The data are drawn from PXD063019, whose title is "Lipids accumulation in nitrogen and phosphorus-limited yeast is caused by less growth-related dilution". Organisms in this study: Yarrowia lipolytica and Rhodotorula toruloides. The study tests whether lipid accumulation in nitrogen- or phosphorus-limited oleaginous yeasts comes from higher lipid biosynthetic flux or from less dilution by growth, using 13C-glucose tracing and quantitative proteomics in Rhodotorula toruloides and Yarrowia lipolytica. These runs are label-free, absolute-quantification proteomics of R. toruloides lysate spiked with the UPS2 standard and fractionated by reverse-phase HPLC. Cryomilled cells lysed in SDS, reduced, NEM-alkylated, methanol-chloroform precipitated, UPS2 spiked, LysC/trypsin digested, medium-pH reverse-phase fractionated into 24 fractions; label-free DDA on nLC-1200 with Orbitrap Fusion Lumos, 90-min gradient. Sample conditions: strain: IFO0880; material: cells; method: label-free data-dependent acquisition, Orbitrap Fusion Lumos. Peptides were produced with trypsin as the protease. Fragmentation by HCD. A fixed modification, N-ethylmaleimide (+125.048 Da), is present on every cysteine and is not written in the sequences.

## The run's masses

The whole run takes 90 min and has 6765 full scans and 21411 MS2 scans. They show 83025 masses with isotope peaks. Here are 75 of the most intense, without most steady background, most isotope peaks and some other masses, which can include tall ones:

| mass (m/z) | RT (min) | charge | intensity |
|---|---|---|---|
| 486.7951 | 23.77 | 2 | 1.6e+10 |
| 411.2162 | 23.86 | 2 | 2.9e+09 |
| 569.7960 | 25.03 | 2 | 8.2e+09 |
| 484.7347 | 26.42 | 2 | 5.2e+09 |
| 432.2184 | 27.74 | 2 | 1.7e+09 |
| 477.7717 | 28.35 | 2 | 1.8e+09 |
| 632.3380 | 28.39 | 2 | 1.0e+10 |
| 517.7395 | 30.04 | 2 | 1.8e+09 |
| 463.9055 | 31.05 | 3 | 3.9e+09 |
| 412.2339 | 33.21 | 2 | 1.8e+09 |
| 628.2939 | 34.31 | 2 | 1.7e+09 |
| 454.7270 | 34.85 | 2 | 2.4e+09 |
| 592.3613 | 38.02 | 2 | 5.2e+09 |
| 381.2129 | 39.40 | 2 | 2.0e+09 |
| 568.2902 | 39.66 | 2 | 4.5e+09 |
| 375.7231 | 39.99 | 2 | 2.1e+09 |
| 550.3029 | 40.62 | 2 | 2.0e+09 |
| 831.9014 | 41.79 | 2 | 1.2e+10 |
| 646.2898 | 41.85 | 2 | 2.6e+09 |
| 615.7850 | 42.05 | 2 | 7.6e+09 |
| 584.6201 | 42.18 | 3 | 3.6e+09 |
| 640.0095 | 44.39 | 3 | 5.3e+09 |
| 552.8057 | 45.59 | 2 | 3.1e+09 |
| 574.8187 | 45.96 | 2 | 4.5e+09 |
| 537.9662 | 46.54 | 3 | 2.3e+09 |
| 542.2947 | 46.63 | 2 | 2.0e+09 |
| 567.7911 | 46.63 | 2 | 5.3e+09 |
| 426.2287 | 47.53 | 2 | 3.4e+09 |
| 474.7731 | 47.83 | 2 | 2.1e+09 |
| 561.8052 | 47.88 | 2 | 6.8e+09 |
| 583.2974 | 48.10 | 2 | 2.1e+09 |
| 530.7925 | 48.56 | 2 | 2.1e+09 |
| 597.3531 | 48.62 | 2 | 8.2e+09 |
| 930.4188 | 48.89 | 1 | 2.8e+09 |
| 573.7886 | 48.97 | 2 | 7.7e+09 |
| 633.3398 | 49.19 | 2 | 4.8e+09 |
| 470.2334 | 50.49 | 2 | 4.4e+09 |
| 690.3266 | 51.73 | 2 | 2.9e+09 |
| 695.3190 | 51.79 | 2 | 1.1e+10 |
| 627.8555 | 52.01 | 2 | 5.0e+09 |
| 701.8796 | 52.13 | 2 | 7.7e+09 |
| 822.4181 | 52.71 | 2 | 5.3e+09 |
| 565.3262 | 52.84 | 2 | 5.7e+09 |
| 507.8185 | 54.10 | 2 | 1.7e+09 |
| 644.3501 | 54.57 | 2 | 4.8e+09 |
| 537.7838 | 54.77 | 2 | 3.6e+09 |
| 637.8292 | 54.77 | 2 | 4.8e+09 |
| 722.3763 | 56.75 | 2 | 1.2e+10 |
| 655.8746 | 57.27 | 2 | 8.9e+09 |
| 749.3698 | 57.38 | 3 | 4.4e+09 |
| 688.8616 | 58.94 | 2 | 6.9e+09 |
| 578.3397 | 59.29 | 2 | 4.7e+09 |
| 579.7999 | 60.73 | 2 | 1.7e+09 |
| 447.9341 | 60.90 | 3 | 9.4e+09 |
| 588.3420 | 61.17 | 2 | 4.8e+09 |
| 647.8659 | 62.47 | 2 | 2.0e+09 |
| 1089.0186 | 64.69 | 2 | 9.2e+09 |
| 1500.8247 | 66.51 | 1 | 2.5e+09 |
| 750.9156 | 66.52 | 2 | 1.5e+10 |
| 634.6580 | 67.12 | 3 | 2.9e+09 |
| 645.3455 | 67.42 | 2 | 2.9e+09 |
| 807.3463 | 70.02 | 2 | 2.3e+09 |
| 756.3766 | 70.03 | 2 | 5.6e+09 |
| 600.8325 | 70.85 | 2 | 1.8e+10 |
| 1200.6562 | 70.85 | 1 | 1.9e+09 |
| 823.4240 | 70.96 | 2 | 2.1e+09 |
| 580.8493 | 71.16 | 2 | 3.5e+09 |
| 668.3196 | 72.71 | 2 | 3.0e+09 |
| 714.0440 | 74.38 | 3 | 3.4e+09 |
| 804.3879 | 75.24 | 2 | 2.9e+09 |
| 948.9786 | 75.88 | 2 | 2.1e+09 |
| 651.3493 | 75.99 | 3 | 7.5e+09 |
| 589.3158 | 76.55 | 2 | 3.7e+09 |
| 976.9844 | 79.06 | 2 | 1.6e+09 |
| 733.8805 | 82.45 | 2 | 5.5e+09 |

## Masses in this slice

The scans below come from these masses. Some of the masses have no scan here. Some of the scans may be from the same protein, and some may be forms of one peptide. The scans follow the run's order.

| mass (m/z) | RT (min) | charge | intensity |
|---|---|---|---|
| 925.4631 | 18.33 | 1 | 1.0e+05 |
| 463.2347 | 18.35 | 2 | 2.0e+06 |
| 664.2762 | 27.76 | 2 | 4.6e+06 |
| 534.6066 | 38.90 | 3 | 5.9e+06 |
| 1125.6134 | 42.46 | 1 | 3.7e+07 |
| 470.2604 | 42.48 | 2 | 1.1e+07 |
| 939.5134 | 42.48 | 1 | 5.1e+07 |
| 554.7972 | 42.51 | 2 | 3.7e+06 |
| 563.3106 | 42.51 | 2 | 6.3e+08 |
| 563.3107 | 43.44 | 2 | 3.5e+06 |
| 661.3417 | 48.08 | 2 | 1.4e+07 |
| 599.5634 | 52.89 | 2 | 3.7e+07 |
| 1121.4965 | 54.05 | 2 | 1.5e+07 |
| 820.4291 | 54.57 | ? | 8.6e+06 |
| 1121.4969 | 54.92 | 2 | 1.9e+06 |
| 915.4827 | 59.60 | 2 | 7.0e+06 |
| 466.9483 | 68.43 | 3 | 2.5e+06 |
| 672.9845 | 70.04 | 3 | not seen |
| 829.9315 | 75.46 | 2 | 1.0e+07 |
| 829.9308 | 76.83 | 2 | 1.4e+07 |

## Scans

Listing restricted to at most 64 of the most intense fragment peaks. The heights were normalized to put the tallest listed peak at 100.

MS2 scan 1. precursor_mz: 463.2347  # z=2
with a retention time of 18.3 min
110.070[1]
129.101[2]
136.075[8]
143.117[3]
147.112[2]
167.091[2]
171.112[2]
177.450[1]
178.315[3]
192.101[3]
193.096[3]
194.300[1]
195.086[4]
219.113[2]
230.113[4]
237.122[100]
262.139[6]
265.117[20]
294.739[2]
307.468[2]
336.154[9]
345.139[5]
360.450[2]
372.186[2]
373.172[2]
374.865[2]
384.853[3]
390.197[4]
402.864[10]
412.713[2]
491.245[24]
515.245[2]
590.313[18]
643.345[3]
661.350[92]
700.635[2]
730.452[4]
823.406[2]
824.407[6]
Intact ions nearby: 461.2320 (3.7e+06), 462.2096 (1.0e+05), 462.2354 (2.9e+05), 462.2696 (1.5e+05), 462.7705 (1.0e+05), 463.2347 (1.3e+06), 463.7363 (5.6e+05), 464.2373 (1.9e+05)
Peak identities:
ion	m/z
y1-H2O	129.10
immonium Y	136.08
AV-CO internal	143.12
y1	147.11
AV internal	171.11
TQ internal	230.11
a2	237.12
y2	262.14
b2	265.12
b3	336.15
TQD internal	345.14
y3-H2O	372.19
y3-NH3	373.17
y3	390.20
y7(2+)	412.71
y4	491.25
y5	590.31
y6-H2O	643.35
y6	661.35
y7	824.41
Hits: {"TYAVTQDK": "confident"}
From: Cytoplasmic protein (AAT19DRAFT_16726, A0A2T0A457)

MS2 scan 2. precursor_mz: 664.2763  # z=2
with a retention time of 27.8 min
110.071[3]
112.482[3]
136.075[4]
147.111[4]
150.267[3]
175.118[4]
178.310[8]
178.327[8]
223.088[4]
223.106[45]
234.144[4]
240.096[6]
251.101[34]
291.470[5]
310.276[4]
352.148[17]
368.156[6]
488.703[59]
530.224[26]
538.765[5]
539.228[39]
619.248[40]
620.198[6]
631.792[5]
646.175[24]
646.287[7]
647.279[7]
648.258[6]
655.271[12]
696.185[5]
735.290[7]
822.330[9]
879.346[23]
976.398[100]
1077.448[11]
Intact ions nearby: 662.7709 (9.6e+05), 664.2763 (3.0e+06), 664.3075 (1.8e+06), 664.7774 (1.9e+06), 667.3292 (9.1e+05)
Peak identities:
ion	m/z
immonium Y	136.08
y1	147.11
a2	223.11
y2	234.14
b2	251.10
b3	352.15
y6(2+)	368.16
y9(2+)	488.70
y10-H2O(2+)	530.22
y10(2+)	539.23
y5	648.26
prec-H2O(2+)	655.27
y6	735.29
y7	822.33
y8	879.35
y9	976.40
y10	1077.45
Hits: {"SYTPGSSADCSK": "confident"}
From: BY PROTMAP: gi|472585705|gb|EMS23256.1| sphingomyelin phosphodiesterase [Rhodosporidium toruloides NP11] gi|647400608|emb|CDR46236.1| RHTO0S12e01882g1_1 [Rhodosporidium toruloides] (FGENESH: predicted gene_14.176, A0A0K3CQL2)

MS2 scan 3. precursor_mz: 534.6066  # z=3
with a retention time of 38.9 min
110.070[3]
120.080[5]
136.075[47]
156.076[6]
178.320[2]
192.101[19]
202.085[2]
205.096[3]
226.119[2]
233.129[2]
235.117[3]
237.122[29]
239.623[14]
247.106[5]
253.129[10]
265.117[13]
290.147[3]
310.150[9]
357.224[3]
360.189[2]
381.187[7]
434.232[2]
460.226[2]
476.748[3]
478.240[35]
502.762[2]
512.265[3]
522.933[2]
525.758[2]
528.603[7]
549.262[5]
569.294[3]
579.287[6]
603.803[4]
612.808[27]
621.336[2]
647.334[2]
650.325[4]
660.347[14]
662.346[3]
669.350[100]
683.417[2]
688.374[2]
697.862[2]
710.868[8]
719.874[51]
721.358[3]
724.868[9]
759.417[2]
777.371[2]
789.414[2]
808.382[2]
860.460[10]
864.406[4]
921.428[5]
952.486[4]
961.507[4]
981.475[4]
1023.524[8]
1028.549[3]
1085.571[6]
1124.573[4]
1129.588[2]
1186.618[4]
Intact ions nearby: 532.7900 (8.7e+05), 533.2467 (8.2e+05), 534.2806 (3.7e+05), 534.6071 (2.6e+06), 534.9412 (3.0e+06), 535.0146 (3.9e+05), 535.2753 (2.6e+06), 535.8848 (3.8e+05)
Peak identities:
ion	m/z
immonium H	110.07
immonium Y	136.08
y1	156.08
PAG internal	226.12
y2-H2O	235.12
a2	237.12
y5(2+)	239.62
b2-H2O	247.11
y2	253.13
b2	265.12
y6(2+)	290.15
y3	310.15
LSR internal	357.22
b3-H2O	360.19
y4	381.19
b8(2+)	476.75
y5	478.24
b9(2+)	512.27
prec-H2O(3+)	528.60
y11(2+)	569.29
y6	579.29
y12-H2O(2+)	603.80
y12(2+)	612.81
b5	621.34
y7	650.33
y13-H2O(2+)	660.35
y13(2+)	669.35
y14-H2O(2+)	710.87
y14(2+)	719.87
y8	721.36
b8	952.49
y10	981.48
b9	1023.52
b10	1124.57
Hits: {"YTLSRPYAATPAGPH": "confident"}
From: HotDog domain-containing protein (FGENESH: predicted gene_10.288, A0A0K3CM91)

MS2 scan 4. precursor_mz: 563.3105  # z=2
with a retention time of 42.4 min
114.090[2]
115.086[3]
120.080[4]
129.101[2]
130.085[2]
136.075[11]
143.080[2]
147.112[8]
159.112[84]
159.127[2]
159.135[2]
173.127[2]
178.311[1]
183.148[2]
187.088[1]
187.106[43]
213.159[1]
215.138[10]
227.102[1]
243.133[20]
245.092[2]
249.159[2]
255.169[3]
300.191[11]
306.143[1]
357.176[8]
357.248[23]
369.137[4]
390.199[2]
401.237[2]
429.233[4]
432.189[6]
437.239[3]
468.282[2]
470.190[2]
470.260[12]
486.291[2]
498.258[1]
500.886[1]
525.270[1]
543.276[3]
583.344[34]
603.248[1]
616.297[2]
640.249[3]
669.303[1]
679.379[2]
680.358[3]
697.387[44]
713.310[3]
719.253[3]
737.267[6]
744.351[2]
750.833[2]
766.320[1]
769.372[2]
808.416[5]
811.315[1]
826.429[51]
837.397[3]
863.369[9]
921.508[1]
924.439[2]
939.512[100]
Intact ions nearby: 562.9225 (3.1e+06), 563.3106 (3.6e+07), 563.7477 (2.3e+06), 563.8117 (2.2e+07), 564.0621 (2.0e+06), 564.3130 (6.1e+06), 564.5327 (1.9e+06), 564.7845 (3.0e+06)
Peak identities:
ion	m/z
y1-H2O	129.10
y1-NH3	130.09
y1	147.11
a2	159.11
b2	187.11
VL internal	213.16
LE-CO internal	215.14
PE internal	227.10
LE internal	243.13
b3	300.19
LEN internal	357.18
y3	357.25
a4	401.24
b4	429.23
PEPI internal	437.24
y4-H2O	468.28
ENPE internal	470.19
y8(2+)	470.26
y4	486.29
b5-H2O	525.27
b5	543.28
y5	583.34
y6-H2O	679.38
y6-NH3	680.36
y6	697.39
b7	769.37
y7-H2O	808.42
y7	826.43
y8-H2O	921.51
y8	939.51
Hits: {"SVLENPEPIK": "confident"}
From: Cytoplasmic protein (AAT19DRAFT_16726, A0A2T0A457)

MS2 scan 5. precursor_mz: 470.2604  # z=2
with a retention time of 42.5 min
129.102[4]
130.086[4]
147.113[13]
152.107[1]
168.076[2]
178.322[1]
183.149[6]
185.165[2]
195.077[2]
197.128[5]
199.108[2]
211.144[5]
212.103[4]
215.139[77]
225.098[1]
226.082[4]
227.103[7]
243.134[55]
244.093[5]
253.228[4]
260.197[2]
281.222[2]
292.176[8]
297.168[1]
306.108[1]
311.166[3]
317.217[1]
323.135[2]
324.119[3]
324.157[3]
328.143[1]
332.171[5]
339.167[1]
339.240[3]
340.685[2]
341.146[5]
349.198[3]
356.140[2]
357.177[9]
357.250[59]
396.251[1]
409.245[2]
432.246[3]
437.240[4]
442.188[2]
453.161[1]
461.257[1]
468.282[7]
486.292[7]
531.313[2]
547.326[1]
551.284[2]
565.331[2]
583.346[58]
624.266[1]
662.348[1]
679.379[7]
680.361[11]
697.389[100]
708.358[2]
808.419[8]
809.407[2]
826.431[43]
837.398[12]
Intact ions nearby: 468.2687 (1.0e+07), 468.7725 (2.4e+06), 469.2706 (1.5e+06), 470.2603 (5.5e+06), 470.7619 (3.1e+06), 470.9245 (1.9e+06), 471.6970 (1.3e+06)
Against scan 4, this peptide measures about 186.10 Da lighter. The two peak together, so the shorter may have broken off the longer in the ion source. Recurring here: scan 4's y1, y3, y4, y5, y6 and y7. Shifted by that mass: that scan's b4 to 243.13 (b2 here), b5 to 357.18 (b3 here).
Peak identities:
ion	m/z
y1-H2O	129.10
y1-NH3	130.09
y1	147.11
PI-CO internal	183.15
PE-CO internal	199.11
PI internal	211.14
NP internal	212.10
a2	215.14
EN-H2O internal	226.08
PE internal	227.10
b2	243.13
EN internal	244.09
y2	260.20
y5(2+)	292.18
ENP-H2O internal	323.14
PEP internal	324.16
b3-H2O	339.17
y3-H2O	339.24
y6-NH3(2+)	340.69
ENP internal	341.15
y6(2+)	349.20
b3	357.18
y3	357.25
PEPI internal	437.24
prec-H2O(2+)	461.26
y4-H2O	468.28
y4	486.29
y5-H2O	565.33
y5	583.35
y6-H2O	679.38
y6-NH3	680.36
y6	697.39
y7-H2O	808.42
y7-NH3	809.41
y7	826.43
Hits: {"LENPEPIK": "confident"}
From: Cytoplasmic protein (AAT19DRAFT_16726, A0A2T0A457)

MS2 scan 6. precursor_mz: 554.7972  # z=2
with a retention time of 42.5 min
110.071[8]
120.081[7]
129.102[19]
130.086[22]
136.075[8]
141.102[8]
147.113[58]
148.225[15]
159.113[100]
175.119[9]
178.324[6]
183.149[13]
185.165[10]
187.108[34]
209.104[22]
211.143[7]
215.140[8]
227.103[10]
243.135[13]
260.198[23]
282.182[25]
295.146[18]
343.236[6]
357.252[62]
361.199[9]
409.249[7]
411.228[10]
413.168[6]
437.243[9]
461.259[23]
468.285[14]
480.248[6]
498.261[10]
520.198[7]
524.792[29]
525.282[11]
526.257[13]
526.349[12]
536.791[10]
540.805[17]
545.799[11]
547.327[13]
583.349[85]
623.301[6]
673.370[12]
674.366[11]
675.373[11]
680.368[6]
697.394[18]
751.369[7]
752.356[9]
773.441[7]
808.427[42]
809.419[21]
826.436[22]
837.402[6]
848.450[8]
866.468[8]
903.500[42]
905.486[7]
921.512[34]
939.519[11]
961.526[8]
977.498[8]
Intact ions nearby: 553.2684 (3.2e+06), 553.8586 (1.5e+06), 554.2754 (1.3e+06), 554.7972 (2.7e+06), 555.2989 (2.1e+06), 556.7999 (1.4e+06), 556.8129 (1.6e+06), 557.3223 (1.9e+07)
Peak identities: nothing assigned
Hits: not identified

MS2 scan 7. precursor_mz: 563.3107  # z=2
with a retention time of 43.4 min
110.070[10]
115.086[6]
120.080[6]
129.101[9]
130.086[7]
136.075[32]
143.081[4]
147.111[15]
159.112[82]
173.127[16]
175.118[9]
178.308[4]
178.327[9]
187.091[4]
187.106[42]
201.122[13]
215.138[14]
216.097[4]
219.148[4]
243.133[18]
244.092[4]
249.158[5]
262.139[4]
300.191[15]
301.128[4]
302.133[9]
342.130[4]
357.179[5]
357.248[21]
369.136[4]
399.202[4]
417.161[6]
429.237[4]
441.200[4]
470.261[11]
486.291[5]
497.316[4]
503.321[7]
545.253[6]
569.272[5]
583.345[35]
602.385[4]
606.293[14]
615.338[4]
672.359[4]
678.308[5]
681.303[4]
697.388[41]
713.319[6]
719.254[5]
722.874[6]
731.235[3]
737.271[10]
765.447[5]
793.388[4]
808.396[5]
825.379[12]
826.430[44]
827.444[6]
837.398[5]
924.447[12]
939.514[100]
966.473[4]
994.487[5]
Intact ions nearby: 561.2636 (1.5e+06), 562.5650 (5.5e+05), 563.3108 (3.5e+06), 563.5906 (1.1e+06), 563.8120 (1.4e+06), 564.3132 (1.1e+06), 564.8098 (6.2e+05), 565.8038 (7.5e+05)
The same precursor as scan 4. Recurring here: that scan's y1, y3, y4, y5, y6, y7, y8 and y8(2+).
Peak identities:
ion	m/z
y1-H2O	129.10
y1-NH3	130.09
y1	147.11
a2	159.11
b2	187.11
LE-CO internal	215.14
EN-CO internal	216.10
LE internal	243.13
EN internal	244.09
b3	300.19
LEN internal	357.18
y3	357.25
b4	429.24
y8(2+)	470.26
y4	486.29
y5	583.35
y6	697.39
y7	826.43
y8	939.51
Hits: {"SVLENPEPIK": "confident"}
From: Cytoplasmic protein (AAT19DRAFT_16726, A0A2T0A457)

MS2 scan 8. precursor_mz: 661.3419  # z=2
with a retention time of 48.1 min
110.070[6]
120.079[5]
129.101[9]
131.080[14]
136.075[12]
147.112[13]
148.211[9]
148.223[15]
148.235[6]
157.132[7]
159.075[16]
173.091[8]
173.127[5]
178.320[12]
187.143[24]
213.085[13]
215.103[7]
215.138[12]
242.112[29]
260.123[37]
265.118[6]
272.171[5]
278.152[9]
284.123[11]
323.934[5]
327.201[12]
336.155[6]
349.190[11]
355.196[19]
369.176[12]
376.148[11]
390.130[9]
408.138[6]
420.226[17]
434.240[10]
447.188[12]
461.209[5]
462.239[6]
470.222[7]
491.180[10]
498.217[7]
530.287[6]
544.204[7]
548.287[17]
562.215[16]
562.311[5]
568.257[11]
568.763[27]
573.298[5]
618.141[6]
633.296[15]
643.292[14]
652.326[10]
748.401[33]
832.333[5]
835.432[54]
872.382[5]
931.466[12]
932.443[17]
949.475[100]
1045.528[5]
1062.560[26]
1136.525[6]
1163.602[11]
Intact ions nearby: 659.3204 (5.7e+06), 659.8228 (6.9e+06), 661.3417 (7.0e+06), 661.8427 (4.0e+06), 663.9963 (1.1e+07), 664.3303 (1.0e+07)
Peak identities:
ion	m/z
y1-H2O	129.10
a2	131.08
y1	147.11
b2	159.08
AT internal	173.09
TL-CO internal	187.14
TL internal	215.14
b3-H2O	242.11
b3	260.12
y2	278.15
y3	349.19
b4-H2O	355.20
y4	420.23
b5-NH3	470.22
y5	548.29
y11-H2O(2+)	573.30
prec-H2O(2+)	652.33
y7	748.40
y8	835.43
y9-H2O	931.47
y9-NH3	932.44
y9	949.48
y10-NH3	1045.53
y10	1062.56
y11	1163.60
Hits: {"SATLNSSIQAAMK": "confident"}
From: Cytoplasmic protein (AAT19DRAFT_16726, A0A2T0A457)

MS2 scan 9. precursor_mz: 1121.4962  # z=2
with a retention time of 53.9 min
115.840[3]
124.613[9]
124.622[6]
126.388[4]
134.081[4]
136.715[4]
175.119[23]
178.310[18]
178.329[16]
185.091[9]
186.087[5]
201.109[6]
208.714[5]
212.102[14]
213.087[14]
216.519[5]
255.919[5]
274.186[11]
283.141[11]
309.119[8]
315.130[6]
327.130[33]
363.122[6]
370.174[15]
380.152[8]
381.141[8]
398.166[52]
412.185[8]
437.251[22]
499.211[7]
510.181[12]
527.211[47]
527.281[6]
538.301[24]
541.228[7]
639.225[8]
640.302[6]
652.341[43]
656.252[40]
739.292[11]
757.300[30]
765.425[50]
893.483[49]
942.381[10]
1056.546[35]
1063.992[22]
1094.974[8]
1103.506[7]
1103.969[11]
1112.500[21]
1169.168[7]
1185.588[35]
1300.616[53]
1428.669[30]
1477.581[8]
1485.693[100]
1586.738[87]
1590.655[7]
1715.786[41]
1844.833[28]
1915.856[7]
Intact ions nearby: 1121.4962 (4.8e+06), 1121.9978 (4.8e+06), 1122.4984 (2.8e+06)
Peak identities:
ion	m/z
y1	175.12
a2	185.09
NA internal	186.09
PN internal	212.10
b2	213.09
y2	274.19
PNA internal	283.14
b3-H2O	309.12
NAE internal	315.13
b3	327.13
a4	370.17
b4-H2O	380.15
b4-NH3	381.14
b4	398.17
PNAE internal	412.19
y3	437.25
a5	499.21
b5-NH3	510.18
b5	527.21
y4	538.30
PNAEE internal	541.23
b6-NH3	639.23
y5	652.34
b6	656.25
b7-H2O	739.29
b7	757.30
y6	765.43
y7	893.48
b9	942.38
y8	1056.55
y18(2+)	1063.99
prec-H2O(2+)	1112.50
y9	1185.59
y10	1300.62
y11	1428.67
b13	1477.58
y12	1485.69
y13	1586.74
b14	1590.66
y14	1715.79
y15	1844.83
y16	1915.86
Hits: {"DPNAEETGQDEYQLNTYVR": "confident"}
From: Mini-chromosome maintenance complex-binding protein (Rt10032_c16g5595, A0A511KMH3)

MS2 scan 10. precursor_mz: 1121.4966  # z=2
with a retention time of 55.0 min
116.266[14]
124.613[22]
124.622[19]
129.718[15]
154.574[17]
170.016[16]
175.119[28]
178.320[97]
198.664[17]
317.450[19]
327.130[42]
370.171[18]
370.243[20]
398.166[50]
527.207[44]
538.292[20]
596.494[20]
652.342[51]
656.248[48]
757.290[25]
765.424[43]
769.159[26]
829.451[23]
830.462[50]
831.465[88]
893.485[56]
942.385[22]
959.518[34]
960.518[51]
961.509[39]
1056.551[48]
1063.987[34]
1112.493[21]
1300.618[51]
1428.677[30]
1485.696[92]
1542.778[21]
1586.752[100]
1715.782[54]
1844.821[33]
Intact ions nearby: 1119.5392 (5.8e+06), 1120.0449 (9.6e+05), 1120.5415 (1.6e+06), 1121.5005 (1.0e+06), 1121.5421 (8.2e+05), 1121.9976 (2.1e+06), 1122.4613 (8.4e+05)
The same precursor as scan 9. Shared peaks include scan 9's y8, y10, y11, y12, y13, y14, y15 and y18(2+).
Peak identities:
ion	m/z
y1	175.12
b3	327.13
a4	370.17
b4	398.17
b5	527.21
y4	538.29
y5	652.34
b6	656.25
b7	757.29
y6	765.42
y7	893.49
b9	942.39
y8	1056.55
y18(2+)	1063.99
prec-H2O(2+)	1112.49
y10	1300.62
y11	1428.68
y12	1485.70
y13	1586.75
y14	1715.78
y15	1844.82
Hits: {"DPNAEETGQDEYQLNTYVR": "confident"}
From: Mini-chromosome maintenance complex-binding protein (Rt10032_c16g5595, A0A511KMH3)

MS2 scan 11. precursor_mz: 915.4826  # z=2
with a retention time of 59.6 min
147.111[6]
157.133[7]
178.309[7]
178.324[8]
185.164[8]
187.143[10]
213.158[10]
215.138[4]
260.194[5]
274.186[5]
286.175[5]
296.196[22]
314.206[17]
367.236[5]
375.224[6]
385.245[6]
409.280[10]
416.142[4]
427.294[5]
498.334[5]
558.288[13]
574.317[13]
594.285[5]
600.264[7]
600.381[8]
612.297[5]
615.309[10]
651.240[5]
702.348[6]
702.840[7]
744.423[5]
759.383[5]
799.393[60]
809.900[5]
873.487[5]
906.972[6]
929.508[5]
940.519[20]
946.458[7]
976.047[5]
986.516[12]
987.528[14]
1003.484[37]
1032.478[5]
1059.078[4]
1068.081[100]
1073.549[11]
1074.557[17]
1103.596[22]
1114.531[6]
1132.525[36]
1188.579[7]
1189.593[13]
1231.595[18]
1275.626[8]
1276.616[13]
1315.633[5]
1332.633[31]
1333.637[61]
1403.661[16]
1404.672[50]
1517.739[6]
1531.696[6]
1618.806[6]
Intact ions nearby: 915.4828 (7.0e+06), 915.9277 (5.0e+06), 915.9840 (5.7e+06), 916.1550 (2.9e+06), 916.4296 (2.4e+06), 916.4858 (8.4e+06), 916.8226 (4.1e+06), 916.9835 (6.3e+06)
Peak identities:
ion	m/z
y1	147.11
a2	185.16
b2	213.16
y2	260.19
TIA internal	286.18
b3-H2O	296.20
b3	314.21
y3	375.22
b4-H2O	409.28
b4	427.29
b5	498.33
y5	574.32
y16(2+)	702.35
y7	744.42
prec-NH3(2+)	906.97
y10	929.51
y11	986.52
y11 M+1	987.53
y12	1073.55
y13	1188.58
y14	1275.63
y15-NH3	1315.63
y15	1332.63
y16	1403.66
Hits: {"VLTIAGSDSGGGAGIQADLK": "confident"}
From: BY PROTMAP: gi|647400225|emb|CDR45511.1| RHTO0S11e01200g1_1 [Rhodosporidium toruloides] (FGENESH: predicted gene_3.43, A0A0K3CEV8)

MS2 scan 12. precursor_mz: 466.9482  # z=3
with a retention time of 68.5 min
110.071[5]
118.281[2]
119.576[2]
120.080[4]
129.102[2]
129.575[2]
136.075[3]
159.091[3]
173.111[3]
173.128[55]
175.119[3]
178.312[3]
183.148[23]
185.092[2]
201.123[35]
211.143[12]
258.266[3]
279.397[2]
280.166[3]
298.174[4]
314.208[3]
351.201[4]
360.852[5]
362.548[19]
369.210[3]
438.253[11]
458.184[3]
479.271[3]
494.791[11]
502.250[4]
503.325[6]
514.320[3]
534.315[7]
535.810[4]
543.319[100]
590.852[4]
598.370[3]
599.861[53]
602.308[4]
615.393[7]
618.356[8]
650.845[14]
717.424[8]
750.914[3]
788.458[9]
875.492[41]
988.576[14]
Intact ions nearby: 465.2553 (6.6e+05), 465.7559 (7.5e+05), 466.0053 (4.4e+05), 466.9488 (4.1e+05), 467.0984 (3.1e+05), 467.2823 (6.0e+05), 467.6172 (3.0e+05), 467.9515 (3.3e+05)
Peak identities:
ion	m/z
y1-H2O	129.10
a2	173.13
LP-CO internal	183.15
b2	201.12
LP internal	211.14
PLS-H2O internal	280.17
PLS internal	298.17
b3	314.21
y10(3+)	362.55
PLSA internal	369.21
y8(2+)	438.25
y9(2+)	494.79
y4	503.33
y10-H2O(2+)	534.32
y10(2+)	543.32
y11-H2O(2+)	590.85
y11(2+)	599.86
y5	618.36
y6	717.42
y7	788.46
y8	875.49
y9	988.58
Hits: {"SLLPLSAVDSLRK": "confident"}
From: BY PROTMAP: gi|647400225|emb|CDR45511.1| RHTO0S11e01200g1_1 [Rhodosporidium toruloides] (FGENESH: predicted gene_3.43, A0A0K3CEV8)

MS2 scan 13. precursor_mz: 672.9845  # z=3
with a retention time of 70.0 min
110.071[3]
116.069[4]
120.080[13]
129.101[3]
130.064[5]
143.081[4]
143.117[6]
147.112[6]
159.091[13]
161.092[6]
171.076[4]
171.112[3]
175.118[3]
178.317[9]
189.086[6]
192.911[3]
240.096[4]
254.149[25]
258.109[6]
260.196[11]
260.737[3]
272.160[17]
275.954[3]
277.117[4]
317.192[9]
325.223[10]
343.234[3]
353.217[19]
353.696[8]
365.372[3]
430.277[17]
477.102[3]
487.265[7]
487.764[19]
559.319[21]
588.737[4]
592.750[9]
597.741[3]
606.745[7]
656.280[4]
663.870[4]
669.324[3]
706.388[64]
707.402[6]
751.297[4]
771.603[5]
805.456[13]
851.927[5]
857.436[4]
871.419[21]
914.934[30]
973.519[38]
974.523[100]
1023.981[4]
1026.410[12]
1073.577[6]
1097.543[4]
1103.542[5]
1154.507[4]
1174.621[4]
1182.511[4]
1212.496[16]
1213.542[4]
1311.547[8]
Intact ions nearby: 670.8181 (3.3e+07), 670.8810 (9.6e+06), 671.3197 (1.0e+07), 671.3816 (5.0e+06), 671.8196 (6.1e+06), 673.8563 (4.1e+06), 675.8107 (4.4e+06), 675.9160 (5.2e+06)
Peak identities:
ion	m/z
immonium H	110.07
immonium F	120.08
AA internal	143.08
immonium W	159.09
a2	161.09
b2-H2O	171.08
y1	175.12
b2	189.09
b3-H2O	258.11
FE internal	277.12
y3	317.19
y6(2+)	353.70
y4	430.28
y8-H2O(2+)	487.27
y8-NH3(2+)	487.76
y5	559.32
b11-H2O(2+)	597.74
b11(2+)	606.75
b12(2+)	656.28
y6	706.39
y7	805.46
y15(2+)	871.42
y16(2+)	914.93
y8-H2O	973.52
y8-NH3	974.52
b10	1026.41
b11	1212.50
b12	1311.55
Hits: {"STSPQAHDSDWVFELAAR": "confident"}
From: BY PROTMAP: gi|472585705|gb|EMS23256.1| sphingomyelin phosphodiesterase [Rhodosporidium toruloides NP11] gi|647400608|emb|CDR46236.1| RHTO0S12e01882g1_1 [Rhodosporidium toruloides] (FGENESH: predicted gene_14.176, A0A0K3CQL2)

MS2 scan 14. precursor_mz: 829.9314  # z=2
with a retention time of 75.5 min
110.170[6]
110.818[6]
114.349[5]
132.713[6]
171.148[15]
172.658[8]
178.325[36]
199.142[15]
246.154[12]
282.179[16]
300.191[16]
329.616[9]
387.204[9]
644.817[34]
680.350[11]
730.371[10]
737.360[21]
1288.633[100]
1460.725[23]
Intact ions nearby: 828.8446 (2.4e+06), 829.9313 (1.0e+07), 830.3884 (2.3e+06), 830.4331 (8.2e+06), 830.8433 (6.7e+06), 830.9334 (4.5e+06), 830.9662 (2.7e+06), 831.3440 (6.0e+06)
Peak identities:
ion	m/z
a2	171.15
b2	199.14
b3-H2O	282.18
b3	300.19
y11(2+)	644.82
y6	680.35
y7	737.36
y11	1288.63
y13	1460.73
Hits: {"VVTAPCLIGYGEVGR": "fairly confident"}
From: BY PROTMAP: gi|647400225|emb|CDR45511.1| RHTO0S11e01200g1_1 [Rhodosporidium toruloides] (FGENESH: predicted gene_3.43, A0A0K3CEV8)

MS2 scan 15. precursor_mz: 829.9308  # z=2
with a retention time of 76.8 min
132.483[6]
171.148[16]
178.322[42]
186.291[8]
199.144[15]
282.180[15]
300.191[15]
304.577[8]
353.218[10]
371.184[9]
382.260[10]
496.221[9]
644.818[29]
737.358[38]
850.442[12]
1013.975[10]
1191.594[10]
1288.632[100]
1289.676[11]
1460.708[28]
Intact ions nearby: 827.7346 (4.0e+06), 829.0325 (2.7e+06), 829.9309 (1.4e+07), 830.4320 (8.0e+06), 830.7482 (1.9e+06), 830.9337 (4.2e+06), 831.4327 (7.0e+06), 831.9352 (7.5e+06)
The same precursor as scan 14. The peaks in common include scan 14's b2, b3, y7, y11, y11(2+) and y13.
Peak identities:
ion	m/z
a2	171.15
b2	199.14
b3-H2O	282.18
b3	300.19
b4-H2O	353.22
y11(2+)	644.82
y7	737.36
y8	850.44
y10	1191.59
y11	1288.63
y13	1460.71
Hits: {"VVTAPCLIGYGEVGR": "fairly confident"}
From: BY PROTMAP: gi|647400225|emb|CDR45511.1| RHTO0S11e01200g1_1 [Rhodosporidium toruloides] (FGENESH: predicted gene_3.43, A0A0K3CEV8)

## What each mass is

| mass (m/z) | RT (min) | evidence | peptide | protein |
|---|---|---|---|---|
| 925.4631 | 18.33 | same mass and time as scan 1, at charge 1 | TYAVTQDK | Cytoplasmic protein (A0A2T0A457) |
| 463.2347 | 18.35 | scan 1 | TYAVTQDK | Cytoplasmic protein (A0A2T0A457) |
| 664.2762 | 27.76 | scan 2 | SYTPGSSADCSK | BY PROTMAP: gi|472585705|gb|EMS23256.1| sphingomyelin phosphodiesterase [Rhodosporidium toruloides NP11] gi|647400608|emb|CDR46236.1| RHTO0S12e01882g1_1 [Rhodosporidium toruloides] (A0A0K3CQL2) |
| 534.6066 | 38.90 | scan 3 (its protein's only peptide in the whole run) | YTLSRPYAATPAGPH | HotDog domain-containing protein (A0A0K3CM91) (rests on one peptide) |
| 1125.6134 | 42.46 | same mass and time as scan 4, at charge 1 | SVLENPEPIK | Cytoplasmic protein (A0A2T0A457) |
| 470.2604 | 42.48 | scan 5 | LENPEPIK | Cytoplasmic protein (A0A2T0A457) |
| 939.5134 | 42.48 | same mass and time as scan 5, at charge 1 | LENPEPIK | Cytoplasmic protein (A0A2T0A457) |
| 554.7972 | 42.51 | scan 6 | unlabelled | - |
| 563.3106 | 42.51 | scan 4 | SVLENPEPIK | Cytoplasmic protein (A0A2T0A457) |
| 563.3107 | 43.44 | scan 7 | SVLENPEPIK | Cytoplasmic protein (A0A2T0A457) |
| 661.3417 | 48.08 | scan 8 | SATLNSSIQAAMK | Cytoplasmic protein (A0A2T0A457) |
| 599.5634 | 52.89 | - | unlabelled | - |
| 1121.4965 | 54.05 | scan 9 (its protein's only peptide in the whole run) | DPNAEETGQDEYQLNTYVR | Mini-chromosome maintenance complex-binding protein (A0A511KMH3) (rests on one peptide) |
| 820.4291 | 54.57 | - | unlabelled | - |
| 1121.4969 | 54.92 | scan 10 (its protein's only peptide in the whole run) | DPNAEETGQDEYQLNTYVR | Mini-chromosome maintenance complex-binding protein (A0A511KMH3) (rests on one peptide) |
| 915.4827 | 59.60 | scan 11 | VLTIAGSDSGGGAGIQADLK | BY PROTMAP: gi|647400225|emb|CDR45511.1| RHTO0S11e01200g1_1 [Rhodosporidium toruloides] (A0A0K3CEV8) |
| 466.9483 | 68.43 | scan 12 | SLLPLSAVDSLRK | BY PROTMAP: gi|647400225|emb|CDR45511.1| RHTO0S11e01200g1_1 [Rhodosporidium toruloides] (A0A0K3CEV8) |
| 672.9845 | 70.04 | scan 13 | STSPQAHDSDWVFELAAR | BY PROTMAP: gi|472585705|gb|EMS23256.1| sphingomyelin phosphodiesterase [Rhodosporidium toruloides NP11] gi|647400608|emb|CDR46236.1| RHTO0S12e01882g1_1 [Rhodosporidium toruloides] (A0A0K3CQL2) |
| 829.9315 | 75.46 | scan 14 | VVTAPCLIGYGEVGR | BY PROTMAP: gi|647400225|emb|CDR45511.1| RHTO0S11e01200g1_1 [Rhodosporidium toruloides] (A0A0K3CEV8) |
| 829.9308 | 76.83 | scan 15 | VVTAPCLIGYGEVGR | BY PROTMAP: gi|647400225|emb|CDR45511.1| RHTO0S11e01200g1_1 [Rhodosporidium toruloides] (A0A0K3CEV8) |

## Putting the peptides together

- Scans 1, 4, 5, 7 and 8: 4 peptides of Cytoplasmic protein (AAT19DRAFT_16726, A0A2T0A457). These scans cover residues 177-184, 205-217 and 271-280 of its 1057 residues.
- Scans 2 and 13: 2 peptides of BY PROTMAP: gi|472585705|gb|EMS23256.1| sphingomyelin phosphodiesterase [Rhodosporidium toruloides NP11] gi|647400608|emb|CDR46236.1| RHTO0S12e01882g1_1 [Rhodosporidium toruloides] (FGENESH: predicted gene_14.176, A0A0K3CQL2). These scans cover residues 258-269 and 373-390 of its 785 residues.
- Scans 11, 12, 14 and 15: 3 peptides of BY PROTMAP: gi|647400225|emb|CDR45511.1| RHTO0S11e01200g1_1 [Rhodosporidium toruloides] (FGENESH: predicted gene_3.43, A0A0K3CEV8). These scans cover residues 8-27, 122-134 and 423-437 of its 533 residues.